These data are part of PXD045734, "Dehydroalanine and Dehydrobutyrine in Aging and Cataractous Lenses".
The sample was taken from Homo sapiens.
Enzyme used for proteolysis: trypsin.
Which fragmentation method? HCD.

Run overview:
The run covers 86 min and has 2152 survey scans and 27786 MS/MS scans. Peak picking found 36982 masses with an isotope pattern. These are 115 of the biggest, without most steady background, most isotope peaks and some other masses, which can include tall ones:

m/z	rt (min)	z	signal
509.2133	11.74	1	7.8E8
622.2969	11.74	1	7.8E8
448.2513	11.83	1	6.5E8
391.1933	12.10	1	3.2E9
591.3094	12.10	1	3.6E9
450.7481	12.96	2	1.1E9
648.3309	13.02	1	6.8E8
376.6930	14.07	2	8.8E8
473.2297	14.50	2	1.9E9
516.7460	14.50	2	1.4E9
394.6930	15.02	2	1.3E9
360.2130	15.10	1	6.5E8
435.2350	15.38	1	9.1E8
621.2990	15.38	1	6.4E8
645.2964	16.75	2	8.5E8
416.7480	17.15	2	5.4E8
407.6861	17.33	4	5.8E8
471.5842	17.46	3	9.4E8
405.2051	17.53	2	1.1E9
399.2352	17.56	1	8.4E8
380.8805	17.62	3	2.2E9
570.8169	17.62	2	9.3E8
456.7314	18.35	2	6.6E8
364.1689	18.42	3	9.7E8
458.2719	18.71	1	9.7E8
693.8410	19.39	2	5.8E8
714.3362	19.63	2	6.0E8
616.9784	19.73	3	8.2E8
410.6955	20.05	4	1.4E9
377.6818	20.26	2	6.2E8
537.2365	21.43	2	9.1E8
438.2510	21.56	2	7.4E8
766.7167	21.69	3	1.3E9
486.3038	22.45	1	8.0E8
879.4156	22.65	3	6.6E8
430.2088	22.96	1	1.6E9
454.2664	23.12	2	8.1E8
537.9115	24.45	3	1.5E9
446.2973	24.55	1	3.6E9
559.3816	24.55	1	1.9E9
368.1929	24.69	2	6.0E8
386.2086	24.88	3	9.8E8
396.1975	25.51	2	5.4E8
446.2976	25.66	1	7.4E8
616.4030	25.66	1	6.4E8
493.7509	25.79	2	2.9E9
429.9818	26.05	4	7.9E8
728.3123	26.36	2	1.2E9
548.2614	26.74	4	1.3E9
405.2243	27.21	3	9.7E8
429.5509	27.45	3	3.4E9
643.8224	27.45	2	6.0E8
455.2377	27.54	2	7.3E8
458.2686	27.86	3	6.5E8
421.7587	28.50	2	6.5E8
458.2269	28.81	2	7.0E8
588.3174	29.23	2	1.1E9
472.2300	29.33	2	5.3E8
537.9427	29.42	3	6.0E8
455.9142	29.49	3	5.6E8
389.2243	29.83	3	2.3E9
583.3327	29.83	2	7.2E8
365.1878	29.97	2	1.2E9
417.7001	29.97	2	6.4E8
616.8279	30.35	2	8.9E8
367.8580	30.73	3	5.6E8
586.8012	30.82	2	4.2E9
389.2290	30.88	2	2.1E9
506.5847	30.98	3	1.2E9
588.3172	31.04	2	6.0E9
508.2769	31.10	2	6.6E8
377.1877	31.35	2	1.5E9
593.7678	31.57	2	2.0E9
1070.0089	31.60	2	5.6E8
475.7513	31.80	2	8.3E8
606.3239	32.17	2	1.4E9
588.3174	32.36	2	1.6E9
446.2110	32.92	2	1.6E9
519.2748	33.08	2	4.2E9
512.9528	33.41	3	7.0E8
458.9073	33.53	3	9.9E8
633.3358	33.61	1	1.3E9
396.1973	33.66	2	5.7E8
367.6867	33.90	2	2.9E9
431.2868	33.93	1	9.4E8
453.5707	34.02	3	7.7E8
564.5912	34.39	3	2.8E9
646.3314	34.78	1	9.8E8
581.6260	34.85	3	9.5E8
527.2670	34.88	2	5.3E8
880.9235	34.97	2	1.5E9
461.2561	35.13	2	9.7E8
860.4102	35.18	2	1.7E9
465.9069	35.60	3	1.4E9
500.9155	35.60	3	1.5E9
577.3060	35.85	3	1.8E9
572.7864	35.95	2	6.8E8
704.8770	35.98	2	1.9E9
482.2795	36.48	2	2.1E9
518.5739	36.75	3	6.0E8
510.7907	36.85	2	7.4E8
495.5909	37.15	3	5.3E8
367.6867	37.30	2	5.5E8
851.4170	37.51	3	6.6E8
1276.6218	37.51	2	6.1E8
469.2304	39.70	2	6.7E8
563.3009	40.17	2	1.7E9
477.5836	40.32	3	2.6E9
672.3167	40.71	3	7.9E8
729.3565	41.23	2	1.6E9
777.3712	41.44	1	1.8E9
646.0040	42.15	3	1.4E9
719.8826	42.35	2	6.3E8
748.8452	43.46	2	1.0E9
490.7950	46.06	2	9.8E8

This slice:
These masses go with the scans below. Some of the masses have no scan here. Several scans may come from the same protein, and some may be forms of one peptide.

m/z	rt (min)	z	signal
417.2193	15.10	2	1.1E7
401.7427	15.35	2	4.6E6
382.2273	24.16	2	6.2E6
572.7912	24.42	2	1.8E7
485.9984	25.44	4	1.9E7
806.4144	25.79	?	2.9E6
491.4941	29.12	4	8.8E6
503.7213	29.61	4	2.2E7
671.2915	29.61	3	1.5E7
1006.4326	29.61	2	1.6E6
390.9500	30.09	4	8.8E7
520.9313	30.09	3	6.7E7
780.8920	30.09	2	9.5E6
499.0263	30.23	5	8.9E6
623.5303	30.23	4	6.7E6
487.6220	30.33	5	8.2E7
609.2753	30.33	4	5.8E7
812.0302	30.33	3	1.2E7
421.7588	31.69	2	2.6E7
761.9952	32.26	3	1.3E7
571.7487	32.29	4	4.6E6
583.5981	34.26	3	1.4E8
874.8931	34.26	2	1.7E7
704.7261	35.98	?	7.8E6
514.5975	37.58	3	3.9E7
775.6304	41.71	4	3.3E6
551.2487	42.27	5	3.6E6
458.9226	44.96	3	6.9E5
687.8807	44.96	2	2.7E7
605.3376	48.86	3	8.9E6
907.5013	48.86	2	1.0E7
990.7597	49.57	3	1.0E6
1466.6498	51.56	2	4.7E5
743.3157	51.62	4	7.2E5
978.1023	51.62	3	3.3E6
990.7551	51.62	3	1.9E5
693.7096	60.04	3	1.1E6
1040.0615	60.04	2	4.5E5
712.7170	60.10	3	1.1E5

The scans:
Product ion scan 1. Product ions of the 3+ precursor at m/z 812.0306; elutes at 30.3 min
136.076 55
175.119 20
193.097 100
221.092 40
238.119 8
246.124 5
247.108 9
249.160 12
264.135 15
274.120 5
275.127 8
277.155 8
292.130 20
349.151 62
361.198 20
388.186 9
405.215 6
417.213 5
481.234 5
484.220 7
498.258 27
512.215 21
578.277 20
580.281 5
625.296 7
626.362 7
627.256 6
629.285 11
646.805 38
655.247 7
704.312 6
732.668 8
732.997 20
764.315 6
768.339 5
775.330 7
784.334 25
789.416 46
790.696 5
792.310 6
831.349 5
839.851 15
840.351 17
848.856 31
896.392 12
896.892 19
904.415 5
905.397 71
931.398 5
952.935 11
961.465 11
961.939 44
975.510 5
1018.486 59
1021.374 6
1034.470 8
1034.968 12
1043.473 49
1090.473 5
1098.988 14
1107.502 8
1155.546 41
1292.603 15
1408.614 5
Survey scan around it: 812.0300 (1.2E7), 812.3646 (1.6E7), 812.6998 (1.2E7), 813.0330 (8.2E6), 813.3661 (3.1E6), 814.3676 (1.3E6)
ID: GYQYILEC(cam)DHHGGDYKHWR - 0.99
Identified fragments: 193.097 -> a2; 905.397 -> y14^2+; 349.151 -> b3; 1018.486 -> y8; 136.076 -> imm. Y; 1043.473 -> y16^2+; 789.416 -> y5; 961.939 -> y15^2+; 1155.546 -> y9; 221.092 -> b2; 646.805 -> y10^2+; 848.856 -> y13^2+; 498.258 -> y3; 784.334 -> y12^2+; 512.215 -> b4; 175.119 -> y1; 361.198 -> y2; 578.277 -> y9^2+; 292.130 -> YQ internal; 896.892 -> y14-17^2+; 840.351 -> y13-17^2+; 839.851 -> y13-18^2+; 1292.603 -> y10; 264.135 -> YQ-28 internal; 1098.988 -> y17-17^2+; 1034.968 -> y16-17^2+; 896.392 -> y14-18^2+; 249.160 -> YI-28 internal; 961.465 -> y7; 952.935 -> y15-18^2+; 277.155 -> YI internal; 275.127 -> HH internal; 1107.502 -> y17^2+; 1034.470 -> y16-18^2+; 484.220 -> a4; 775.330 -> y12-18^2+; 625.296 -> b5; 405.215 -> QYI internal; 704.312 -> y11^2+; 481.234 -> y7^2+

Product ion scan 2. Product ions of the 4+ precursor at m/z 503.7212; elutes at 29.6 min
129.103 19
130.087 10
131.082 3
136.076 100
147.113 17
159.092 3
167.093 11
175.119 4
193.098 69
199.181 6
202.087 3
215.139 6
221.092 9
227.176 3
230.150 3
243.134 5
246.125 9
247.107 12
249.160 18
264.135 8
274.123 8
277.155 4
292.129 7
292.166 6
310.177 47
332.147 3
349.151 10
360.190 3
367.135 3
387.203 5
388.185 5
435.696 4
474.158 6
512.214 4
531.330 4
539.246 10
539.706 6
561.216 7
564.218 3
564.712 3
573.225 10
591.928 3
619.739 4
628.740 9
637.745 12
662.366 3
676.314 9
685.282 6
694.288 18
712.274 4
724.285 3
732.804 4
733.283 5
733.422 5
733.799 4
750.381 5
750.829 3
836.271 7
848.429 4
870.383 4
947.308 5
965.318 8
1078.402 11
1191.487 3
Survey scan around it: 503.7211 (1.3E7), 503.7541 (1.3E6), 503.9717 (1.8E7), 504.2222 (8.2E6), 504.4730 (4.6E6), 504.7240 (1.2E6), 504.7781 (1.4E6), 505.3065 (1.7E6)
Compared with scan 1, this peptide measures about 422.21 Da lighter. The peaks in common include scan 1's b2, b3 and b4. Shifted by that mass, divided by the ion's charge: scan 1's y7 to 539.246 (y5 here), y10 to 870.383 (y7 here), y10^2+ to 435.696 (y7^2+ here), y12^2+ to 573.225 (y9^2+ here), y13^2+ to 637.745 (y10^2+ here).
ID: GYQYILEC(cam)DH(cam)HGGDYK - 0.65 or GYQYILEC(cam)DHH(cam)GGDYK - 0.10
Identified fragments under the best match: 136.076 -> imm. Y; 193.098 -> a2; 310.177 -> y2; 129.103 -> y1-18; 249.160 -> YI-28 internal; 694.288 -> y11^2+; 147.113 -> y1; 637.745 -> y10^2+; 130.087 -> y1-17; 573.225 -> y9^2+; 349.151 -> b3; 539.246 -> y5; 628.740 -> y10-18^2+; 221.092 -> b2; 264.135 -> YQ-28 internal; 292.129 -> YQ internal; 215.139 -> LE-28 internal; 292.166 -> y2-18; 199.181 -> IL-28 internal; 685.282 -> y11-18^2+; 243.134 -> LE internal; 870.383 -> y7; 277.155 -> YI internal; 435.696 -> y7^2+; 512.214 -> b4; 367.135 -> HGGD internal; 564.218 -> y9-18^2+; 564.712 -> y9-17^2+; 750.829 -> y12^2+; 227.176 -> IL internal; 332.147 -> H(cam)H internal

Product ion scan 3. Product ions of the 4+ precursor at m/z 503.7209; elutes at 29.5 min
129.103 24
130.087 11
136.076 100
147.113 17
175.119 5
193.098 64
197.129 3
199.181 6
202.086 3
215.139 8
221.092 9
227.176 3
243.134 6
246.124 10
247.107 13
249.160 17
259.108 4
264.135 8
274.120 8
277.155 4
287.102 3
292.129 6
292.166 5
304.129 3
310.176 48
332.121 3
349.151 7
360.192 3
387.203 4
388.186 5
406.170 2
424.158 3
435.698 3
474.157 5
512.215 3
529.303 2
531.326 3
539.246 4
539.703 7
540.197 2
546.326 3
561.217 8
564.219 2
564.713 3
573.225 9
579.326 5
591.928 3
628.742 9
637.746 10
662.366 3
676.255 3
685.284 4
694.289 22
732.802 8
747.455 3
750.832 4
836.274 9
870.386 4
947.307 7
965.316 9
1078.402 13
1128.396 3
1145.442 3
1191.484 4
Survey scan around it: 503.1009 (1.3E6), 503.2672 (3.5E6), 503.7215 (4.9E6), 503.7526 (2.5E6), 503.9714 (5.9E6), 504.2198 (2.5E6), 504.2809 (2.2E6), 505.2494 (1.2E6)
ID: GYQYILEC(cam)DH(cam)HGGDYK - 0.35 or GYQYILEC(cam)DHH(cam)GGDYK - 0.35
Identified fragments under the best match: 136.076 -> imm. Y; 193.098 -> a2; 310.176 -> y2; 129.103 -> y1-18; 694.289 -> y11^2+; 147.113 -> y1; 249.160 -> YI-28 internal; 130.087 -> y1-17; 637.746 -> y10^2+; 573.225 -> y9^2+; 221.092 -> b2; 628.742 -> y10-18^2+; 264.135 -> YQ-28 internal; 215.139 -> LE-28 internal; 349.151 -> b3; 199.181 -> IL-28 internal; 243.134 -> LE internal; 292.129 -> YQ internal; 292.166 -> y2-18; 750.832 -> y12^2+; 277.155 -> YI internal; 870.386 -> y7; 685.284 -> y11-18^2+; 539.246 -> y5; 1145.442 -> y9; 435.698 -> y7^2+; 564.713 -> y9-17^2+; 227.176 -> IL internal; 512.215 -> b4; 332.121 -> b3-17; 564.219 -> y9-18^2+

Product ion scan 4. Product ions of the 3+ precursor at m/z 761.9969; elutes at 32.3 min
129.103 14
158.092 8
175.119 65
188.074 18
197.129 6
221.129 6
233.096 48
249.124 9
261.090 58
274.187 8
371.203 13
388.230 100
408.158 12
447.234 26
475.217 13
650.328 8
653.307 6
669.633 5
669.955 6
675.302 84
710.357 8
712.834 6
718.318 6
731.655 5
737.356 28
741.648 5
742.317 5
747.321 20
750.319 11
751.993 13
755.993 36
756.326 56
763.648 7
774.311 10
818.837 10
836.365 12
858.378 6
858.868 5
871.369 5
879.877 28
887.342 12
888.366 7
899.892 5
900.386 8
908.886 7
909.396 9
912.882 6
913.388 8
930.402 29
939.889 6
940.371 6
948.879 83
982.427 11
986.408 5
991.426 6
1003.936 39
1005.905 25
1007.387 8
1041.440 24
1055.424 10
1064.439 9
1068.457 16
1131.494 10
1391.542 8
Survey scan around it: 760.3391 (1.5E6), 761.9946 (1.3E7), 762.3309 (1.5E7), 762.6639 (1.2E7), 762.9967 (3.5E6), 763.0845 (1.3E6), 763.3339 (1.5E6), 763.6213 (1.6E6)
ID: MEFTSSC(cam)PNVSERSFDNVR with a sodium ion in place of a proton (+21.982 Da); the site is not settled - 0.90
Identified fragments: 388.230 -> y3; 675.302 -> y17^3+; 948.879 -> b16^2+; 175.119 -> y1; 261.090 -> b2; 756.326 -> precursor-17^3+; 233.096 -> a2; 1003.936 -> y17-17^2+; 755.993 -> precursor-18^3+; 930.402 -> y16-17^2+; 737.356 -> y6; 879.877 -> y15-17^2+; 447.234 -> y7^2+; 1005.905 -> b17^2+; 1068.457 -> y18-17^2+; 371.203 -> y3-17; 836.365 -> y14-17^2+; 408.158 -> b3; 1055.424 -> b18^2+; 774.311 -> b13^2+; 249.124 -> FT internal; 274.187 -> y2; 158.092 -> y1-17; 650.328 -> y5; 712.834 -> y12-17^2+; 221.129 -> FT-28 internal; 718.318 -> y18^3+

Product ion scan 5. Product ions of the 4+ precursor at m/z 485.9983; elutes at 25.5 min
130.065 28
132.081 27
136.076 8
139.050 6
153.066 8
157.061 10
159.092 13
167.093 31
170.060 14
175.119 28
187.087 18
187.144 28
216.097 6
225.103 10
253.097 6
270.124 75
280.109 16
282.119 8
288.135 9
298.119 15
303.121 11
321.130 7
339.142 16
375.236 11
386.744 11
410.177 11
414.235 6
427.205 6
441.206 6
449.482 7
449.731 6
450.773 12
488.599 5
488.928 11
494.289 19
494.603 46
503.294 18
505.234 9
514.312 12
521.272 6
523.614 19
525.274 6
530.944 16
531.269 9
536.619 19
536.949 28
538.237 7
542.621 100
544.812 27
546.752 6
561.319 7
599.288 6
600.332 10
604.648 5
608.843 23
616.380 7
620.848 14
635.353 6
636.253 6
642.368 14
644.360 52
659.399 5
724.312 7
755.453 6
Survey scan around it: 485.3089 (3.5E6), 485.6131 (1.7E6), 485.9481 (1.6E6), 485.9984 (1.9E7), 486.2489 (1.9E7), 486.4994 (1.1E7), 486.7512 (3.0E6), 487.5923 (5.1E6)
ID: EWGSH(cam)AQTSQIQSIRR - 0.55 or (cam)-EWGSHAQTSQIQSIRR - 0.30
Identified fragments under the best match: 542.621 -> y14^3+; 644.360 -> y11^2+; 494.603 -> y12^3+; 175.119 -> y1; 544.812 -> y9^2+; 608.843 -> y10^2+; 523.614 -> y13^3+; 494.289 -> y8^2+; 339.142 -> GSH(cam) internal; 298.119 -> b2-18; 642.368 -> y5-17; 159.092 -> imm. W; 450.773 -> y7^2+; 514.312 -> y4-17; 386.744 -> y6^2+; 410.177 -> GSH(cam)A internal; 600.332 -> y10-17^2+; 288.135 -> a2; 282.119 -> SH(cam) internal; 321.130 -> GSH(cam)-18 internal; 755.453 -> y6-17; 635.353 -> y11-18^2+; 636.253 -> b5-18; 216.097 -> SQ internal; 604.648 -> y15^3+; 659.399 -> y5

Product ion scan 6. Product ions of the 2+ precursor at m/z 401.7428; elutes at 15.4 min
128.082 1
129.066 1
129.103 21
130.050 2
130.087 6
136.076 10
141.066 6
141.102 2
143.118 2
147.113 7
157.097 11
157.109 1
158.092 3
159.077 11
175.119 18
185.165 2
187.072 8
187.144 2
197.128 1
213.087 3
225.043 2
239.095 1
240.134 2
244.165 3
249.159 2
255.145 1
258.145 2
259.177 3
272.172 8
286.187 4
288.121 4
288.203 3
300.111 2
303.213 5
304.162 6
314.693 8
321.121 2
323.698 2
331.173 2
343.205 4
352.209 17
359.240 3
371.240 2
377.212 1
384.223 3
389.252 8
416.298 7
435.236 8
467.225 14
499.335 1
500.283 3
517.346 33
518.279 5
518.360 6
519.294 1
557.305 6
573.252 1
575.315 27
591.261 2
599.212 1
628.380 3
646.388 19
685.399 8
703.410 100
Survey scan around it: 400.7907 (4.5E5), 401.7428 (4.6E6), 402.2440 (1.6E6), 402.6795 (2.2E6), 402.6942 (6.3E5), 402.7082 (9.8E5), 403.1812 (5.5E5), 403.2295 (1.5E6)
ID: VGETIRK - 0.99
Identified fragments: 703.410 -> y6; 517.346 -> y4; 129.103 -> a2; 646.388 -> y5; 352.209 -> y6^2+; 157.097 -> b2; 159.077 -> GE-28 internal; 314.693 -> y5-18^2+; 187.072 -> GE internal; 685.399 -> y6-18; 147.113 -> y1; 416.298 -> y3; 130.087 -> y1-17; 303.213 -> y2; 343.205 -> y6-18^2+; 286.187 -> y2-17; 288.121 -> GET internal; 628.380 -> y5-18; 259.177 -> y4^2+; 500.283 -> ETIR internal; 258.145 -> a3; 323.698 -> y5^2+; 371.240 -> TIR internal; 499.335 -> y4-18

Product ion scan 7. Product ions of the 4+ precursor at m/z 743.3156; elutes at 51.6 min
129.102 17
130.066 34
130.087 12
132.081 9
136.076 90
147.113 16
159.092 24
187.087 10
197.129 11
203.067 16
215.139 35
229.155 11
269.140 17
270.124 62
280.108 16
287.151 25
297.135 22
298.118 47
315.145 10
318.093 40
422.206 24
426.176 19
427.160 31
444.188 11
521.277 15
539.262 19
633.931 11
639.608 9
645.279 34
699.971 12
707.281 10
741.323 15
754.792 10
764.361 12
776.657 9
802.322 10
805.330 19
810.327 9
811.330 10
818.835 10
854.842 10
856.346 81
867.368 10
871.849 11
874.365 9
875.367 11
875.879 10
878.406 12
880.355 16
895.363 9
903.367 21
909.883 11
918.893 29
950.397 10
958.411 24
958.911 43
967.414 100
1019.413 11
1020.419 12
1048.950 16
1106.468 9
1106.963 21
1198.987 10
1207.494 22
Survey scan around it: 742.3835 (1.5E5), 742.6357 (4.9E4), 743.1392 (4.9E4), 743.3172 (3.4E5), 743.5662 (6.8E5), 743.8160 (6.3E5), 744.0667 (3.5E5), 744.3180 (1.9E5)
ID: QWEISDDYPSLQAMGWFNNEVGSMK + a calcium ion in place of two protons (+37.947 Da) (site open) - 0.90
Identified fragments: 967.414 -> y17^2+; 136.076 -> imm. Y; 856.346 -> b7-18; 298.118 -> b2-17; 958.911 -> y17-17^2+; 318.093 -> SDD internal; 427.160 -> b3-17; 918.893 -> y16^2+; 287.151 -> a2; 422.206 -> y4; 958.411 -> y17-18^2+; 159.092 -> imm. W; 297.135 -> b2-18; 1207.494 -> y21^2+; 1106.963 -> y19^2+ 13C; 426.176 -> b3-18; 539.262 -> b4-18; 129.102 -> y1-18; 147.113 -> y1; 1048.950 -> y18^2+; 203.067 -> SD internal; 521.277 -> y5; 741.323 -> b6-18; 130.087 -> y1-17; 1020.419 -> b8-18 13C; 444.188 -> b3; 909.883 -> y16-18^2+; 875.367 -> y15^2+; 1019.413 -> b8-18; 818.835 -> y14^2+; 754.792 -> y13^2+; 315.145 -> b2; 1198.987 -> y21-17^2+; 802.322 -> y7; 1106.468 -> y19^2+; 874.365 -> b7; 810.327 -> y14-17^2+

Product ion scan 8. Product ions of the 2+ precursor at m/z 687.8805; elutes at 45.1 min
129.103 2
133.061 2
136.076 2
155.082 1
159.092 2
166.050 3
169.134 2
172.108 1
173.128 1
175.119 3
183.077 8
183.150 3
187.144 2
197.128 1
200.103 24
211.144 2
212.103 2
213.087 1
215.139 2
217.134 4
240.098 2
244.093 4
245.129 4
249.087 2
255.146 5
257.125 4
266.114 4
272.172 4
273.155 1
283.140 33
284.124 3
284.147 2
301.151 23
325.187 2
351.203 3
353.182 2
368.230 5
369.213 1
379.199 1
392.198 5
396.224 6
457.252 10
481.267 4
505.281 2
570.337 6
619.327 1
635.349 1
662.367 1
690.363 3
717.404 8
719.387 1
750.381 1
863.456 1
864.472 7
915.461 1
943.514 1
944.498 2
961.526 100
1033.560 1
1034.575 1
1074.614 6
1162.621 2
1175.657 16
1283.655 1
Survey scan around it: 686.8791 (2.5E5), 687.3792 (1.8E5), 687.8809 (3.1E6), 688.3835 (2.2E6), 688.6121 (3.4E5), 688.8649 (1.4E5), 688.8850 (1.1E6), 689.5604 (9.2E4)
ID: AQTLPFFLGGAPR - 0.99
Identified fragments: 961.526 -> y9; 283.140 -> b3-18; 200.103 -> b2; 301.151 -> b3; 1175.657 -> y11; 457.252 -> y5; 183.077 -> b2-17; 717.404 -> y7; 864.472 -> y8; 1074.614 -> y10; 570.337 -> y6; 396.224 -> b4-18; 255.146 -> y2-17; 392.198 -> PFF internal; 245.129 -> PF internal; 272.172 -> y2; 481.267 -> y9^2+; 217.134 -> PF-28 internal; 284.124 -> b3-17; 183.150 -> LP-28 internal; 175.119 -> y1; 187.144 -> TL-28 internal; 944.498 -> y9-17; 211.144 -> LP internal; 215.139 -> TL internal; 505.281 -> LPFF internal; 197.128 -> TL-18 internal; 172.108 -> a2; 619.327 -> PFFLGG internal; 273.155 -> a3

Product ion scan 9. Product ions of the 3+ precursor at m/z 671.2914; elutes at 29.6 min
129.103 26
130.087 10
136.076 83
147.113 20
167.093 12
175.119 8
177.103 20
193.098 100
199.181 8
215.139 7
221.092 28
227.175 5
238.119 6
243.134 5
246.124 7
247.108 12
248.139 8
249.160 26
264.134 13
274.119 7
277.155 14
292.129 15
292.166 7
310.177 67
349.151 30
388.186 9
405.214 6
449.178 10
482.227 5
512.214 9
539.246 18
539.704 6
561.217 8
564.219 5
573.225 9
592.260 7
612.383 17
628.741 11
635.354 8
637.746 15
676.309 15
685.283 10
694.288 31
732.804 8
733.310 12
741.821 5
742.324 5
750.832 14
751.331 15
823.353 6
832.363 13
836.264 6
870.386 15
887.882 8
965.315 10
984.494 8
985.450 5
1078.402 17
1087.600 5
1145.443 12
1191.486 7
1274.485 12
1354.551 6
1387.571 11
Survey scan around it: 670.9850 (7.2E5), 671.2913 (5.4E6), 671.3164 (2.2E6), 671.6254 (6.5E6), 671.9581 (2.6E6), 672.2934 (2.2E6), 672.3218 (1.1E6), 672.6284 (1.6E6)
Against scan 1, the neutral mass is about 422.22 Da lighter. Shared peaks include that scan's b2, b3 and b4. Shifted by that mass, divided by the ion's charge: that scan's y7 to 539.246 (y5 here), y10 to 870.386 (y7 here), y12^2+ to 573.225 (y9^2+ here), y13^2+ to 637.746 (y10^2+ here), y14^2+ to 694.288 (y11^2+ here).
ID: GYQYILEC(cam)DH(cam)HGGDYK - 0.85
Identified fragments: 193.098 -> a2; 136.076 -> imm. Y; 310.177 -> y2; 694.288 -> y11^2+; 349.151 -> b3; 221.092 -> b2; 249.160 -> YI-28 internal; 129.103 -> y1-18; 147.113 -> y1; 539.246 -> y5; 870.386 -> y7; 751.331 -> y12^2+ 13C; 637.746 -> y10^2+; 292.129 -> YQ internal; 676.309 -> y6; 750.832 -> y12^2+; 277.155 -> YI internal; 264.134 -> YQ-28 internal; 832.363 -> y13^2+; 1145.443 -> y9; 1274.485 -> y10; 1387.571 -> y11; 628.741 -> y10-18^2+; 130.087 -> y1-17; 685.283 -> y11-18^2+; 573.225 -> y9^2+; 512.214 -> b4; 199.181 -> IL-28 internal; 887.882 -> y14-17^2+; 292.166 -> y2-18; 215.139 -> LE-28 internal; 405.214 -> QYI internal; 823.353 -> y13-18^2+; 564.219 -> y9-18^2+; 227.175 -> IL internal; 243.134 -> LE internal; 742.324 -> y12-17^2+; 482.227 -> y4; 741.821 -> y12-18^2+

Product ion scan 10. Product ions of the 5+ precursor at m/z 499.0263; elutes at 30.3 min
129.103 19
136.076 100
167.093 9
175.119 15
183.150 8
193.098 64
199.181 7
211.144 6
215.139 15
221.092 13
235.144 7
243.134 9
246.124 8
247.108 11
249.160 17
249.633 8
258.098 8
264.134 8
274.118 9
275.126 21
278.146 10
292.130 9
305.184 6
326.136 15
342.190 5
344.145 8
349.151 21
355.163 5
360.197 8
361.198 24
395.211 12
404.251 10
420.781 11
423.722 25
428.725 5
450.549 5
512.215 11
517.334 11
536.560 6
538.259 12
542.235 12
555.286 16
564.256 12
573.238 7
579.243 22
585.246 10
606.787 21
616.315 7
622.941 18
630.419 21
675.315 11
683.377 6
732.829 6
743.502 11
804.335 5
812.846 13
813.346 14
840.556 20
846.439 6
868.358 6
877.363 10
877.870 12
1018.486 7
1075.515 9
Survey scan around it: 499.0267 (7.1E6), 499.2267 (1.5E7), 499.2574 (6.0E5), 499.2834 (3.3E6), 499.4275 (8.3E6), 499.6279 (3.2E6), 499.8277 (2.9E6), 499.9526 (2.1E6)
Compared with scan 1, the neutral mass is about 57.03 Da heavier. The peaks in common include scan 1's b2, b3, b4, y1 and y2. Shifted by that mass, divided by the ion's charge: scan 1's y3 to 555.286, y5 to 846.439, y7 to 1018.486, y8 to 1075.515, y9^2+ to 606.787.
ID: GYQYILEC(cam)DHHGGDYKH(cam)WR - 0.90
Identified fragments: 136.076 -> imm. Y; 193.098 -> a2; 423.722 -> y5^2+; 361.198 -> y2; 349.151 -> b3; 606.787 -> y9^2+; 275.126 -> HH internal; 622.941 -> y14^3+; 555.286 -> y3; 215.139 -> LE-28 internal; 175.119 -> y1; 813.346 -> y12^2+ 13C; 221.092 -> b2; 812.846 -> y12^2+; 538.259 -> y8^2+; 542.235 -> y12^3+; 877.870 -> y13^2+ 13C; 512.215 -> b4; 675.315 -> y10^2+; 278.146 -> y3^2+; 585.246 -> y13^3+; 877.363 -> y13^2+; 243.134 -> LE internal; 1075.515 -> y8; 292.130 -> YQ internal; 264.134 -> YQ-28 internal; 1018.486 -> y7; 868.358 -> y13-18^2+; 732.829 -> y11^2+; 846.439 -> y5; 683.377 -> y4; 450.549 -> y10^3+; 804.335 -> y12-17^2+; 342.190 -> y4^2+

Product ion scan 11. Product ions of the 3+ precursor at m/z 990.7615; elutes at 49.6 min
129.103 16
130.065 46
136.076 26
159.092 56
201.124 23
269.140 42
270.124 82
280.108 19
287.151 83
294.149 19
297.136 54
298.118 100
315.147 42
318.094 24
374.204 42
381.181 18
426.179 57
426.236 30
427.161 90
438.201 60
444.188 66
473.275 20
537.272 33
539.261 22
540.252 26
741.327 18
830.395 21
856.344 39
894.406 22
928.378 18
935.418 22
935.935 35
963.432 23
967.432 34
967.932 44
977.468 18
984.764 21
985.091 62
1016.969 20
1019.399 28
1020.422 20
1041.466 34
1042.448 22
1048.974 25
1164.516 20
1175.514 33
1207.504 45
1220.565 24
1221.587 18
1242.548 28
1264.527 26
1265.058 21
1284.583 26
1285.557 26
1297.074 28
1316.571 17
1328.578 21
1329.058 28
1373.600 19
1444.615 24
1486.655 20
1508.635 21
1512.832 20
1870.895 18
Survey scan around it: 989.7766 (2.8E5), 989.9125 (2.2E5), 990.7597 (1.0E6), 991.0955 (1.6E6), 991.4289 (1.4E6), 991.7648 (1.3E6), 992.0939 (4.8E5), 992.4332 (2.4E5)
ID: unidentified

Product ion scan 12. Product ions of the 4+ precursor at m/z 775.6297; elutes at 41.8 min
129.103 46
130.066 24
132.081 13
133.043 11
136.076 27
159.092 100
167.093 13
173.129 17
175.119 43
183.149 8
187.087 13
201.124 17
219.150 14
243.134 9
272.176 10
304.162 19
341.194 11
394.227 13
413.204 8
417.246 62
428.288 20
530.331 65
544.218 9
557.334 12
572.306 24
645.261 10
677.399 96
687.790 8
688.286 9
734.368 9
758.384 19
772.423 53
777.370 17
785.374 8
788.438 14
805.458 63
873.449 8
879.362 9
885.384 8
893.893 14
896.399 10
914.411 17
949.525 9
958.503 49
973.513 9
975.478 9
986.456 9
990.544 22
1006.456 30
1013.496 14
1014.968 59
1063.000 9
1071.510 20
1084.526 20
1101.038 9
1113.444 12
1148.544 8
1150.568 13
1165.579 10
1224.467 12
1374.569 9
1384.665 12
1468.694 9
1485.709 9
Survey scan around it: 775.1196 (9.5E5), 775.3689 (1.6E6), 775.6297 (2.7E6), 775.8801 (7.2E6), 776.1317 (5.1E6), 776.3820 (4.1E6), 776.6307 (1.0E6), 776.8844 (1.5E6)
ID: SLKVESGAWIGYEH(cam)TSFC(cam)GQQFILER - 0.60 or SLKVESGAWIGYE(cam)HTSFC(cam)GQQFILER - 0.15
Identified fragments under the best match: 159.092 -> imm. W; 677.399 -> y5; 530.331 -> y4; 805.458 -> y6; 417.246 -> y3; 1014.968 -> y16^2+; 772.423 -> b8; 958.503 -> b9; 175.119 -> y1; 1006.456 -> y16-17^2+; 136.076 -> imm. Y; 990.544 -> y8; 1071.510 -> y17^2+; 428.288 -> b4; 304.162 -> y2; 173.129 -> a2; 201.124 -> b2; 788.438 -> y6-17; 1150.568 -> y9; 394.227 -> y6-18^2+; 557.334 -> b5; 1384.665 -> y11; 133.043 -> imm. C(cam); 1468.694 -> y12-17; 973.513 -> y8-17; 544.218 -> GYEH(cam) internal; 1485.709 -> y12; 1063.000 -> y17-17^2+; 986.456 -> y15^2+; 975.478 -> b17^2+; 243.134 -> LE internal

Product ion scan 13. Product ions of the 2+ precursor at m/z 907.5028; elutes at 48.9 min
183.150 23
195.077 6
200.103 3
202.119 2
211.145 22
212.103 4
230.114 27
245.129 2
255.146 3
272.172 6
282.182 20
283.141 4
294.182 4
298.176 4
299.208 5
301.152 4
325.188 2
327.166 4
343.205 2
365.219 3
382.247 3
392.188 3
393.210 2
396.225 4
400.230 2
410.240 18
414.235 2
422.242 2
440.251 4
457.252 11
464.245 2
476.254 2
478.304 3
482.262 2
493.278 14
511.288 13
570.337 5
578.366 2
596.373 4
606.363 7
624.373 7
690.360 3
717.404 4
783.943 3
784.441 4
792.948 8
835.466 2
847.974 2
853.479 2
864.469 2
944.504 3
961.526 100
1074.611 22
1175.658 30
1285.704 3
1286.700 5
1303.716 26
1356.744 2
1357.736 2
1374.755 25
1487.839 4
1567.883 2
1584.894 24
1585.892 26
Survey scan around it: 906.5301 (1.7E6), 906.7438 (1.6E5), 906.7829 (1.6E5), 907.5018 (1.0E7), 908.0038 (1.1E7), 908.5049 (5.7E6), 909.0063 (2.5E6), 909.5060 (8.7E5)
Relative to scan 8, this peptide measures about 439.24 Da heavier. The peaks in common include scan 8's y2, y5, y6, y7, y8, y9, y10 and y11.
ID: TQPLAQTLPFFLGGAPR - 0.99
Identified fragments: 961.526 -> y9; 1175.658 -> y11; 230.114 -> b2; 1303.716 -> y12; 1585.892 -> y15 13C; 1374.755 -> y13; 1584.894 -> y15; 183.150 -> PL-28 internal; 1074.611 -> y10; 211.145 -> PL internal; 282.182 -> PLA internal; 410.240 -> QPLA internal; 493.278 -> b5-18; 511.288 -> b5; 457.252 -> y5; 792.948 -> y15^2+; 624.373 -> PLAQTL internal; 272.172 -> y2; 1286.700 -> y12-17; 570.337 -> y6; 1487.839 -> y14; 283.141 -> GGAP internal; 717.404 -> y7; 784.441 -> y15-17^2+; 212.103 -> b2-18; 301.152 -> AQT internal; 327.166 -> b3; 440.251 -> b4; 255.146 -> y2-17; 1285.704 -> y12-18; 783.943 -> y15-18^2+; 200.103 -> AQ internal; 944.504 -> y9-17; 422.242 -> b4-18; 202.119 -> a2; 835.466 -> b8-18; 847.974 -> y16-18^2+; 864.469 -> y8; 1357.736 -> y13-18 13C; 1356.744 -> y13-18; 245.129 -> PF internal; 400.230 -> y4; 414.235 -> LAQT internal; 343.205 -> y3; 853.479 -> b8

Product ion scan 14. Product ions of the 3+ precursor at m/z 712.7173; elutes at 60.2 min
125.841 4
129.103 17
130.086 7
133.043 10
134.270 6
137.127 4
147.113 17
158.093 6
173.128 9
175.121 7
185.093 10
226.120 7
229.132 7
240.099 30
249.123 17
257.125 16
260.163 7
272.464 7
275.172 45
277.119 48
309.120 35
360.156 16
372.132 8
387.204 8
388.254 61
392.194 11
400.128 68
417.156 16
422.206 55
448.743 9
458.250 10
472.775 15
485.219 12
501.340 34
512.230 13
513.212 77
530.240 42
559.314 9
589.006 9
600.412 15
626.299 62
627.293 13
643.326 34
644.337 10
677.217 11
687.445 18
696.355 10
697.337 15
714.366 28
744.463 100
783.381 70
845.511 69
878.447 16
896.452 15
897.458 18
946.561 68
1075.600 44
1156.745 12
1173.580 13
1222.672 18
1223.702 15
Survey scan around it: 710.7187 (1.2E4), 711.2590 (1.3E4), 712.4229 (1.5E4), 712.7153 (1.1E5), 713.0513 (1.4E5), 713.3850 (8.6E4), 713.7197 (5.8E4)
ID: not identified

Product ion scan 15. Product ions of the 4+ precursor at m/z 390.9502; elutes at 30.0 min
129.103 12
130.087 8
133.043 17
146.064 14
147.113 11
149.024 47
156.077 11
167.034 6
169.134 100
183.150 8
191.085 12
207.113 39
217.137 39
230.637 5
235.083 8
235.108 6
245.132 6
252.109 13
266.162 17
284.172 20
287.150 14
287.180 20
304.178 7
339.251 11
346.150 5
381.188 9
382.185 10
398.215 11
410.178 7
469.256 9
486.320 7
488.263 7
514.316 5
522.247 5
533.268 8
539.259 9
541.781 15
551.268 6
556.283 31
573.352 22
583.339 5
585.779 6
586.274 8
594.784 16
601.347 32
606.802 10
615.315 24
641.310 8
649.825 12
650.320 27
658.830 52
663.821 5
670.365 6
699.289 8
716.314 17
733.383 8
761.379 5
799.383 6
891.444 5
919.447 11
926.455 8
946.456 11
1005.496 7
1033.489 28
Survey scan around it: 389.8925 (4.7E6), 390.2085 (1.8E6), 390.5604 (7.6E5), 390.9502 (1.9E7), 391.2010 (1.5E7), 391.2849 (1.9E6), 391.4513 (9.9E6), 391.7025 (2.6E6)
ID: LMSFRPIC(cam)SANHK - 0.99
Identified fragments: 658.830 -> y11^2+; 217.137 -> a2; 556.283 -> y5; 650.320 -> y11-17^2+; 615.315 -> y10^2+; 284.172 -> y2; 716.314 -> y6; 133.043 -> imm. C(cam); 266.162 -> y2-18; 541.781 -> y9^2+; 649.825 -> y11-18^2+; 129.103 -> y1-18; 398.215 -> y3; 147.113 -> y1; 606.802 -> y10-17^2+; 539.259 -> y5-17; 381.188 -> y3-17; 469.256 -> y4; 699.289 -> y6-17; 130.087 -> y1-17; 533.268 -> y9-17^2+; 926.455 -> y8; 488.263 -> SFRP internal; 1005.496 -> b8; 410.178 -> SANH internal; 245.132 -> b2; 522.247 -> MSFR internal; 514.316 -> FRPI internal

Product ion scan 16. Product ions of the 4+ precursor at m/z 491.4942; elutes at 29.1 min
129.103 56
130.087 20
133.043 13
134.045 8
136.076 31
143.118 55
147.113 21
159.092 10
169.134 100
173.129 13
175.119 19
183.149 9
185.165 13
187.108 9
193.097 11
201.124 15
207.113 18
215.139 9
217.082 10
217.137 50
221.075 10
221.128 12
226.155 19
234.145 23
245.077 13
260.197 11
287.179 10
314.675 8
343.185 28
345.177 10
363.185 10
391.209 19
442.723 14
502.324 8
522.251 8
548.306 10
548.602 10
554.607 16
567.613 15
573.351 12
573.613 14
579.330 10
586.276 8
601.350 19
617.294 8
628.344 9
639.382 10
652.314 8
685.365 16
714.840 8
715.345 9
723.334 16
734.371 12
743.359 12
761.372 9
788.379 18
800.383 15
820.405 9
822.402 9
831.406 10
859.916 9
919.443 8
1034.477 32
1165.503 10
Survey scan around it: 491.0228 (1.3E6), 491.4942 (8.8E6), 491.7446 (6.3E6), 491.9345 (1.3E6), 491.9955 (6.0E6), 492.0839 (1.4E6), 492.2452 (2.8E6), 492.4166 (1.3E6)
ID: unidentified

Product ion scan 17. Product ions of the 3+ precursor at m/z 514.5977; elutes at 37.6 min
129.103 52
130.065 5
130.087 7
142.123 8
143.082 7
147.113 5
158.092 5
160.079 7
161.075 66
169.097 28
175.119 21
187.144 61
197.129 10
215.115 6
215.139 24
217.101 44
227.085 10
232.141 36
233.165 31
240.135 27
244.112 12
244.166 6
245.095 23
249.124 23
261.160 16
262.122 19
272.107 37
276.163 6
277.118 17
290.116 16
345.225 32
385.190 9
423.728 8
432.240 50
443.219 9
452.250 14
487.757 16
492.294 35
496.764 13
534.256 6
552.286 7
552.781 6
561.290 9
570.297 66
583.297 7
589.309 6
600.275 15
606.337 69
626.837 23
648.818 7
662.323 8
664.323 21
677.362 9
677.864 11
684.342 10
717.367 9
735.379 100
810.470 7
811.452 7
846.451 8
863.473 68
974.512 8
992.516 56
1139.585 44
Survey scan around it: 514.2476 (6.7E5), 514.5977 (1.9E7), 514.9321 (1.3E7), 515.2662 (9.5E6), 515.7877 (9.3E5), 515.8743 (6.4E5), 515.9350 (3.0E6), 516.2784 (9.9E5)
ID: (cam)-MTIFEKENFIGR - 0.80 or M(cam)TIFEKENFIGR - 0.05
Identified fragments under the best match: 735.379 -> y6; 606.337 -> y5; 863.473 -> y7; 161.075 -> a1; 570.297 -> y9^2+; 187.144 -> TI-28 internal; 992.516 -> y8; 432.240 -> y7^2+; 1139.585 -> y9; 272.107 -> b2-18; 232.141 -> y2; 492.294 -> y4; 345.225 -> y3; 233.165 -> IF-28 internal; 215.139 -> TI internal; 626.837 -> y10^2+; 249.124 -> FE-28 internal; 175.119 -> y1; 262.122 -> a2; 277.118 -> FE internal; 487.757 -> y8-18^2+; 261.160 -> IF internal; 290.116 -> b2; 496.764 -> y8^2+; 677.864 -> y11^2+ 13C; 197.129 -> TI-18 internal; 684.342 -> b11^2+; 561.290 -> y9-18^2+; 385.190 -> b3-18; 677.362 -> y11^2+; 717.367 -> y6-18; 423.728 -> y7-17^2+; 846.451 -> y7-17; 974.512 -> y8-18; 215.115 -> y2-17; 589.309 -> y5-17; 534.256 -> FEKE internal; 158.092 -> y1-17

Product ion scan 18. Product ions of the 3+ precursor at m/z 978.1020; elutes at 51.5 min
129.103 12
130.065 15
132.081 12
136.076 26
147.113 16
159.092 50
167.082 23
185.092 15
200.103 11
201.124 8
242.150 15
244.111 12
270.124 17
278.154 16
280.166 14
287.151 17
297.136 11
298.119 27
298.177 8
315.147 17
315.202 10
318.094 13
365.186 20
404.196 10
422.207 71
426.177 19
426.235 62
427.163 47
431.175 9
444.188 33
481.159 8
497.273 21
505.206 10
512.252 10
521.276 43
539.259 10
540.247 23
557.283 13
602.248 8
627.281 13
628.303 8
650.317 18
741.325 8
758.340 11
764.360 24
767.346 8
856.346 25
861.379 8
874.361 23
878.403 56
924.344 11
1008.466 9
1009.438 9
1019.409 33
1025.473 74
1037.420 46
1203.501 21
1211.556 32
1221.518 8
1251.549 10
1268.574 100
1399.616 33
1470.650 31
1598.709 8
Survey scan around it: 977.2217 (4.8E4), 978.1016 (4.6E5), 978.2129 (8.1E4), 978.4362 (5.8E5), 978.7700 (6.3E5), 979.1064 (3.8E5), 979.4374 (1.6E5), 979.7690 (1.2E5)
Against scan 7, the neutral mass is about 37.95 Da lighter. The peaks in common include scan 7's b2, b3, b7, y1, y4 and y5. Shifted by that mass: scan 7's y7 to 764.360.
ID: QWEISDDYPSLQAMGWFNNEVGSMK - 0.99
Identified fragments: 1268.574 -> y11; 1025.473 -> y9; 422.207 -> y4; 426.235 -> PSLQ internal; 878.403 -> y8; 159.092 -> imm. W; 427.163 -> b3-17; 1037.420 -> b8; 521.276 -> y5; 1019.409 -> b8-18; 444.188 -> b3; 1399.616 -> y12; 1211.556 -> y10; 1470.650 -> y13; 298.119 -> b2-17; 136.076 -> imm. Y; 856.346 -> b7-18; 764.360 -> y7; 167.082 -> PS-18 internal; 874.361 -> b7; 540.247 -> b4-17; 1203.501 -> b10-18; 497.273 -> PSLQA internal; 365.186 -> y3; 426.177 -> b3-18; 650.317 -> y6; 287.151 -> a2; 315.147 -> b2; 278.154 -> y2; 147.113 -> y1; 185.092 -> PS internal; 242.150 -> LQ internal; 280.166 -> PSL-18 internal; 627.281 -> b5-17; 318.094 -> SDD internal; 129.103 -> y1-18; 200.103 -> QA internal; 297.136 -> b2-18; 539.259 -> b4-18; 404.196 -> y4-18; 505.206 -> FNNE internal; 1251.549 -> y11-17; 431.175 -> ISDD internal; 298.177 -> PSL internal; 741.325 -> b6-18; 1598.709 -> y14; 1221.518 -> b10; 481.159 -> SDDY internal; 861.379 -> y8-17; 201.124 -> IS internal

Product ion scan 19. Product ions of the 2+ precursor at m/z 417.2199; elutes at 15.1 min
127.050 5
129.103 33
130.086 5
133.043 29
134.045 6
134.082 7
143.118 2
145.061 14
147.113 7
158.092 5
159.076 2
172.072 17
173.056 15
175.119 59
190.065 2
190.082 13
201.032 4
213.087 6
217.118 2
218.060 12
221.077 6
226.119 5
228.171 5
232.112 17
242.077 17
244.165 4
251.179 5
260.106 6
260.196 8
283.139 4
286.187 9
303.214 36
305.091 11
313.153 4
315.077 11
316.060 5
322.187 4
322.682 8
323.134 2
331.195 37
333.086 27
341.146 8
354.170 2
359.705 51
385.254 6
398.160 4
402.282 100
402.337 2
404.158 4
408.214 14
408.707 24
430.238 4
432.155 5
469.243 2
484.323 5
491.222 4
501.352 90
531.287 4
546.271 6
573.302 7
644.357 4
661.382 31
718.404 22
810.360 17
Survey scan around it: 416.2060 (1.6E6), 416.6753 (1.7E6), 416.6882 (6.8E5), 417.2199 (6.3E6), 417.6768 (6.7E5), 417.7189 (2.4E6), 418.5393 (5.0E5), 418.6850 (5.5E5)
ID: N(deam)GC(cam)VVKR - 0.99
Identified fragments: 402.282 -> y3; 501.352 -> y4; 175.119 -> y1; 359.705 -> y6^2+; 331.195 -> y5^2+; 303.214 -> y2; 661.382 -> y5; 133.043 -> imm. C(cam); 333.086 -> b3; 408.707 -> precursor-17^2+; 718.404 -> y6; 232.112 -> C(cam)V-28 internal; 173.056 -> b2; 408.214 -> precursor-18^2+; 145.061 -> a2; 218.060 -> GC(cam) internal; 305.091 -> a3; 315.077 -> b3-18; 286.187 -> y2-17; 322.682 -> y5-17^2+; 385.254 -> y3-17; 260.106 -> C(cam)V internal; 134.045 -> imm. C(cam) 13C; 484.323 -> y4-17; 316.060 -> b3-17; 251.179 -> y4^2+; 432.155 -> b4; 158.092 -> y1-17; 228.171 -> VK internal; 404.158 -> a4; 644.357 -> y5-17; 190.065 -> GC(cam)-28 internal

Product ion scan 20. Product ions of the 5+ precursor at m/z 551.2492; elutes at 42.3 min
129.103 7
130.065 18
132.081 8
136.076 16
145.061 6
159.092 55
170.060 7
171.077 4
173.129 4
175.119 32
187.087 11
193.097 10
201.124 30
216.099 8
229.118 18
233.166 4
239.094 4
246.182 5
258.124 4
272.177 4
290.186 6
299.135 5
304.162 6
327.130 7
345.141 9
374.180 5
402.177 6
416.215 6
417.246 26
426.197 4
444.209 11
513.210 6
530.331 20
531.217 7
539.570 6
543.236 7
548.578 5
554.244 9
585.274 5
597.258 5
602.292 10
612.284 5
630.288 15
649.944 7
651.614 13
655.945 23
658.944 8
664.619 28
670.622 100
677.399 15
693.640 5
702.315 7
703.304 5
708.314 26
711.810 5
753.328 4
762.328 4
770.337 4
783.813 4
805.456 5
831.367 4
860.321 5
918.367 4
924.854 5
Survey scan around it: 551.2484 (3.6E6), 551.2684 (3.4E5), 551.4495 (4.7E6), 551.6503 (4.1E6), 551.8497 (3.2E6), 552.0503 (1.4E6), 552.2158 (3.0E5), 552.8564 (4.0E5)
ID: no peptide assigned

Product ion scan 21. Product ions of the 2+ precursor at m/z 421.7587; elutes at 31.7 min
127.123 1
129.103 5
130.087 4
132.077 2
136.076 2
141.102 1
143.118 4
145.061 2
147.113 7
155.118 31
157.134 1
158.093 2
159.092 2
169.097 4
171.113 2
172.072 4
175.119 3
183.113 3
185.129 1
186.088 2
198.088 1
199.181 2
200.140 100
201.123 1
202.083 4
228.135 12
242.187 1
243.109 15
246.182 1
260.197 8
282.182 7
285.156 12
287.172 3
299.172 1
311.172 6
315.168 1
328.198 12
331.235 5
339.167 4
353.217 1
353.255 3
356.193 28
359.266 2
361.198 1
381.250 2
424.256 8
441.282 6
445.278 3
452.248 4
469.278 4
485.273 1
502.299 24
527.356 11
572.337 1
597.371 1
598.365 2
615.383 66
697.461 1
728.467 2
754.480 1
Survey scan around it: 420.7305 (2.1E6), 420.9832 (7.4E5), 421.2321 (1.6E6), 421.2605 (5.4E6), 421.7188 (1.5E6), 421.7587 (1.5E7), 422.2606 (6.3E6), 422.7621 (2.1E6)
ID: (cam)-GILGNAIK - 0.85
Identified fragments: 200.140 -> a2; 615.383 -> y6; 356.193 -> LGNA internal; 502.299 -> y5; 243.109 -> GNA internal; 228.135 -> b2; 285.156 -> LGN internal; 260.197 -> y2; 147.113 -> y1; 129.103 -> y1-18; 331.235 -> y3; 172.072 -> GN internal; 143.118 -> LG-28 internal; 130.087 -> y1-17; 445.278 -> y4; 158.093 -> NA-28 internal; 728.467 -> y7; 186.088 -> NA internal; 171.113 -> LG internal; 157.134 -> AI-28 internal; 485.273 -> y5-17; 185.129 -> AI internal; 242.187 -> y2-18; 299.172 -> NAI internal

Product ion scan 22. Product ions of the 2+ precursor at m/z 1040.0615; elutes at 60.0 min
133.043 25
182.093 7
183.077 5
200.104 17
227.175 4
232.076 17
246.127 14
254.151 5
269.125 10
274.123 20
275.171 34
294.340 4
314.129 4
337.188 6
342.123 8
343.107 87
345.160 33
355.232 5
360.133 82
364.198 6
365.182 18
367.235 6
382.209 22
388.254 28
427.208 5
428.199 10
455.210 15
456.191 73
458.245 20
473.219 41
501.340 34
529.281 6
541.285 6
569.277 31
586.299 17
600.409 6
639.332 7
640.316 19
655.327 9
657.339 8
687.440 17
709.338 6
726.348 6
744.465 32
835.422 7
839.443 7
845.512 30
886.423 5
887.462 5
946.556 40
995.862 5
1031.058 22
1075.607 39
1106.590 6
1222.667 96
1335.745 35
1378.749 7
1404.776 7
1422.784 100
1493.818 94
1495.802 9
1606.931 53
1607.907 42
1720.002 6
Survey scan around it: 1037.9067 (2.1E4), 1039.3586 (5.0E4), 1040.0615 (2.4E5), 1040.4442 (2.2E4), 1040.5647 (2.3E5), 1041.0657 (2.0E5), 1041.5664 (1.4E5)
ID: QAC(cam)ILASIFETTGSVLLGAK - 0.99
Identified fragments: 1422.784 -> y14; 1222.667 -> y12; 1493.818 -> y15; 343.107 -> b3-17; 360.133 -> b3; 456.191 -> b4-17; 473.219 -> b4; 946.556 -> y10; 1075.607 -> y11; 1335.745 -> y13; 275.171 -> y3; 501.340 -> y5; 345.160 -> AC(cam)I internal; 744.465 -> y8; 569.277 -> b5-17; 845.512 -> y9; 388.254 -> y4; 133.043 -> imm. C(cam); 1031.058 -> precursor-18^2+; 274.123 -> C(cam)I internal; 458.245 -> AC(cam)IL internal; 640.316 -> b6-17; 200.104 -> b2; 586.299 -> b5; 232.076 -> AC(cam) internal; 687.440 -> y7; 455.210 -> b4-18; 246.127 -> C(cam)I-28 internal; 657.339 -> b6; 342.123 -> b3-18; 1404.776 -> y14-18; 639.332 -> b6-18; 182.093 -> b2-18; 839.443 -> b8-18; 600.409 -> y6; 1720.002 -> y17; 183.077 -> b2-17; 355.232 -> LLGA internal; 227.175 -> IL internal

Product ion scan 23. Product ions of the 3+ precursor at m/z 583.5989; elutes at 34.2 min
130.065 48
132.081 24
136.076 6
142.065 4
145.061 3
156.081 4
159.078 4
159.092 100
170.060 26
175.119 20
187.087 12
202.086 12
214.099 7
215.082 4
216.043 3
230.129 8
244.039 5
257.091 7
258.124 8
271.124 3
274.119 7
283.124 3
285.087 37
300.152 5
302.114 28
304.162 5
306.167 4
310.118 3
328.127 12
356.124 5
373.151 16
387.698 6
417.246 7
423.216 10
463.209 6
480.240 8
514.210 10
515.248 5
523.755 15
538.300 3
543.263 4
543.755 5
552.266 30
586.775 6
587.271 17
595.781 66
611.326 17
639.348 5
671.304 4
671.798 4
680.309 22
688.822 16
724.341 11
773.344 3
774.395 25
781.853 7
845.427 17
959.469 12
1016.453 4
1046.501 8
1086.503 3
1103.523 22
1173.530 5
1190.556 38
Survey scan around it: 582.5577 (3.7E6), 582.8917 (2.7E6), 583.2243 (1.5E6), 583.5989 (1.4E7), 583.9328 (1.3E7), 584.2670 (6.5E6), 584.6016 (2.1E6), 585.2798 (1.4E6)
ID: WDAWSGSNAYH(cam)IER - 0.90
Identified fragments: 159.092 -> imm. W; 595.781 -> y10^2+; 1190.556 -> y10; 552.266 -> y9^2+; 302.114 -> b2; 774.395 -> y5; 680.309 -> y11-17^2+; 1103.523 -> y9; 175.119 -> y1; 587.271 -> y10-17^2+; 845.427 -> y6; 611.326 -> y4; 688.822 -> y11^2+; 373.151 -> b3; 523.755 -> y8^2+; 959.469 -> y7; 724.341 -> y12^2+; 423.216 -> y6^2+; 230.129 -> AW-28 internal; 258.124 -> AW internal; 480.240 -> y7^2+; 1046.501 -> y8; 417.246 -> y3; 781.853 -> y13^2+; 274.119 -> a2; 586.775 -> y10-18^2+; 387.698 -> y5^2+; 136.076 -> imm. Y; 1173.530 -> y10-17; 543.755 -> y9-17^2+; 304.162 -> y2; 543.263 -> y9-18^2+; 306.167 -> y4^2+; 773.344 -> y13-17^2+; 1086.503 -> y9-17; 145.061 -> SG internal

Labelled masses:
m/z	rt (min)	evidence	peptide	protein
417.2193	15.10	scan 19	N(deam)GC(cam)VVKR	GPX4
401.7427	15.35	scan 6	VGETIRK	SLC20A2
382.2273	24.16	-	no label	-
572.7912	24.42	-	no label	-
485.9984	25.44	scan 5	EWGSH(cam)AQTSQIQSIRR (site uncertain)	CRYBA1
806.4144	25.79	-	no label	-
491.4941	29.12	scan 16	no label	-
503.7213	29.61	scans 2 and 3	GYQYILEC(cam)DH(cam)HGGDYK (uncertain)	CRYBA1, if the peptide is right
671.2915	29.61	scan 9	GYQYILEC(cam)DH(cam)HGGDYK	CRYBA1
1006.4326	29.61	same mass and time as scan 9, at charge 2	GYQYILEC(cam)DH(cam)HGGDYK	CRYBA1
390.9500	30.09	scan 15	LMSFRPIC(cam)SANHK	CRYBA1
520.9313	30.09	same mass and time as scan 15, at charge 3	LMSFRPIC(cam)SANHK	CRYBA1
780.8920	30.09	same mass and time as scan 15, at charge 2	LMSFRPIC(cam)SANHK	CRYBA1
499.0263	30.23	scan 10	GYQYILEC(cam)DHHGGDYKH(cam)WR	CRYBA1
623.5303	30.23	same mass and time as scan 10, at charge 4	GYQYILEC(cam)DHHGGDYKH(cam)WR	CRYBA1
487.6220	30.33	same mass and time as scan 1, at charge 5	GYQYILEC(cam)DHHGGDYKHWR	CRYBA1
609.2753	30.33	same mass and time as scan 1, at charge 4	GYQYILEC(cam)DHHGGDYKHWR	CRYBA1
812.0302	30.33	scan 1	GYQYILEC(cam)DHHGGDYKHWR	CRYBA1
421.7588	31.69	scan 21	(cam)-GILGNAIK	GPX4
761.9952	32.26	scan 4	MEFTSSC(cam)PNVSERSFDNVR with a sodium ion in place of a proton (+21.982 Da) (unlocalised)	CRYBA1
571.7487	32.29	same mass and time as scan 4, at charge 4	MEFTSSC(cam)PNVSERSFDNVR + a sodium ion in place of a proton (+21.982 Da) (site open)	CRYBA1
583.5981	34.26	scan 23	WDAWSGSNAYH(cam)IER	CRYBA1
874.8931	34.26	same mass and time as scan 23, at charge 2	WDAWSGSNAYH(cam)IER	CRYBA1
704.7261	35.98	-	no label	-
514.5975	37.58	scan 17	(cam)-MTIFEKENFIGR (site uncertain)	CRYBA1
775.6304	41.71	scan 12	SLKVESGAWIGYEH(cam)TSFC(cam)GQQFILER (uncertain)	CRYBA1, if the peptide is right
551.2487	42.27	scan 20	no label	-
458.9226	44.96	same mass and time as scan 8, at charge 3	AQTLPFFLGGAPR	LENEP
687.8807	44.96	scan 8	AQTLPFFLGGAPR	LENEP
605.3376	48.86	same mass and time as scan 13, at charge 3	TQPLAQTLPFFLGGAPR	LENEP
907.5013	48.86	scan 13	TQPLAQTLPFFLGGAPR	LENEP
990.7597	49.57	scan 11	no label	-
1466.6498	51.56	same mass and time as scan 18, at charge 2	QWEISDDYPSLQAMGWFNNEVGSMK	CRYBA1
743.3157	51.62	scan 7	QWEISDDYPSLQAMGWFNNEVGSMK plus a calcium ion in place of two protons (+37.947 Da), site not determined	CRYBA1
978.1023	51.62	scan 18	QWEISDDYPSLQAMGWFNNEVGSMK	CRYBA1
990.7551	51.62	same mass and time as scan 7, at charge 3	QWEISDDYPSLQAMGWFNNEVGSMK + a calcium ion in place of two protons (+37.947 Da) (site open)	CRYBA1
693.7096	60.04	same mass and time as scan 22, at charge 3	QAC(cam)ILASIFETTGSVLLGAK	SLC20A2
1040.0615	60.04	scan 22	QAC(cam)ILASIFETTGSVLLGAK	SLC20A2
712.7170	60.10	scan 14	no label	-

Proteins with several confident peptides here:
- Scans 1, 4, 5, 7, 9, 10, 15, 17, 18 and 23: 8 peptides of Beta-crystallin A3 (CRYBA1, P05813). These scans cover residues 46-64, 96-122, 126-162 and 178-212 of its 215 residues. Scans 2, 3 and 12 may belong here too.
- Scans 6 and 22: 2 peptides of Sodium-dependent phosphate transporter 2 (SLC20A2, Q08357). These scans cover residues 46-72 of its 652 residues.
- Scans 8 and 13: 2 peptides of Lens epithelial cell protein LEP503 (LENEP, Q9Y5L5). These scans cover residues 5-21 of its 61 residues.
- Scans 19 and 21: 2 peptides of Phospholipid hydroperoxide glutathione peroxidase GPX4 (GPX4, P36969). These scans cover residues 155-162 and 173-179 of its 197 residues.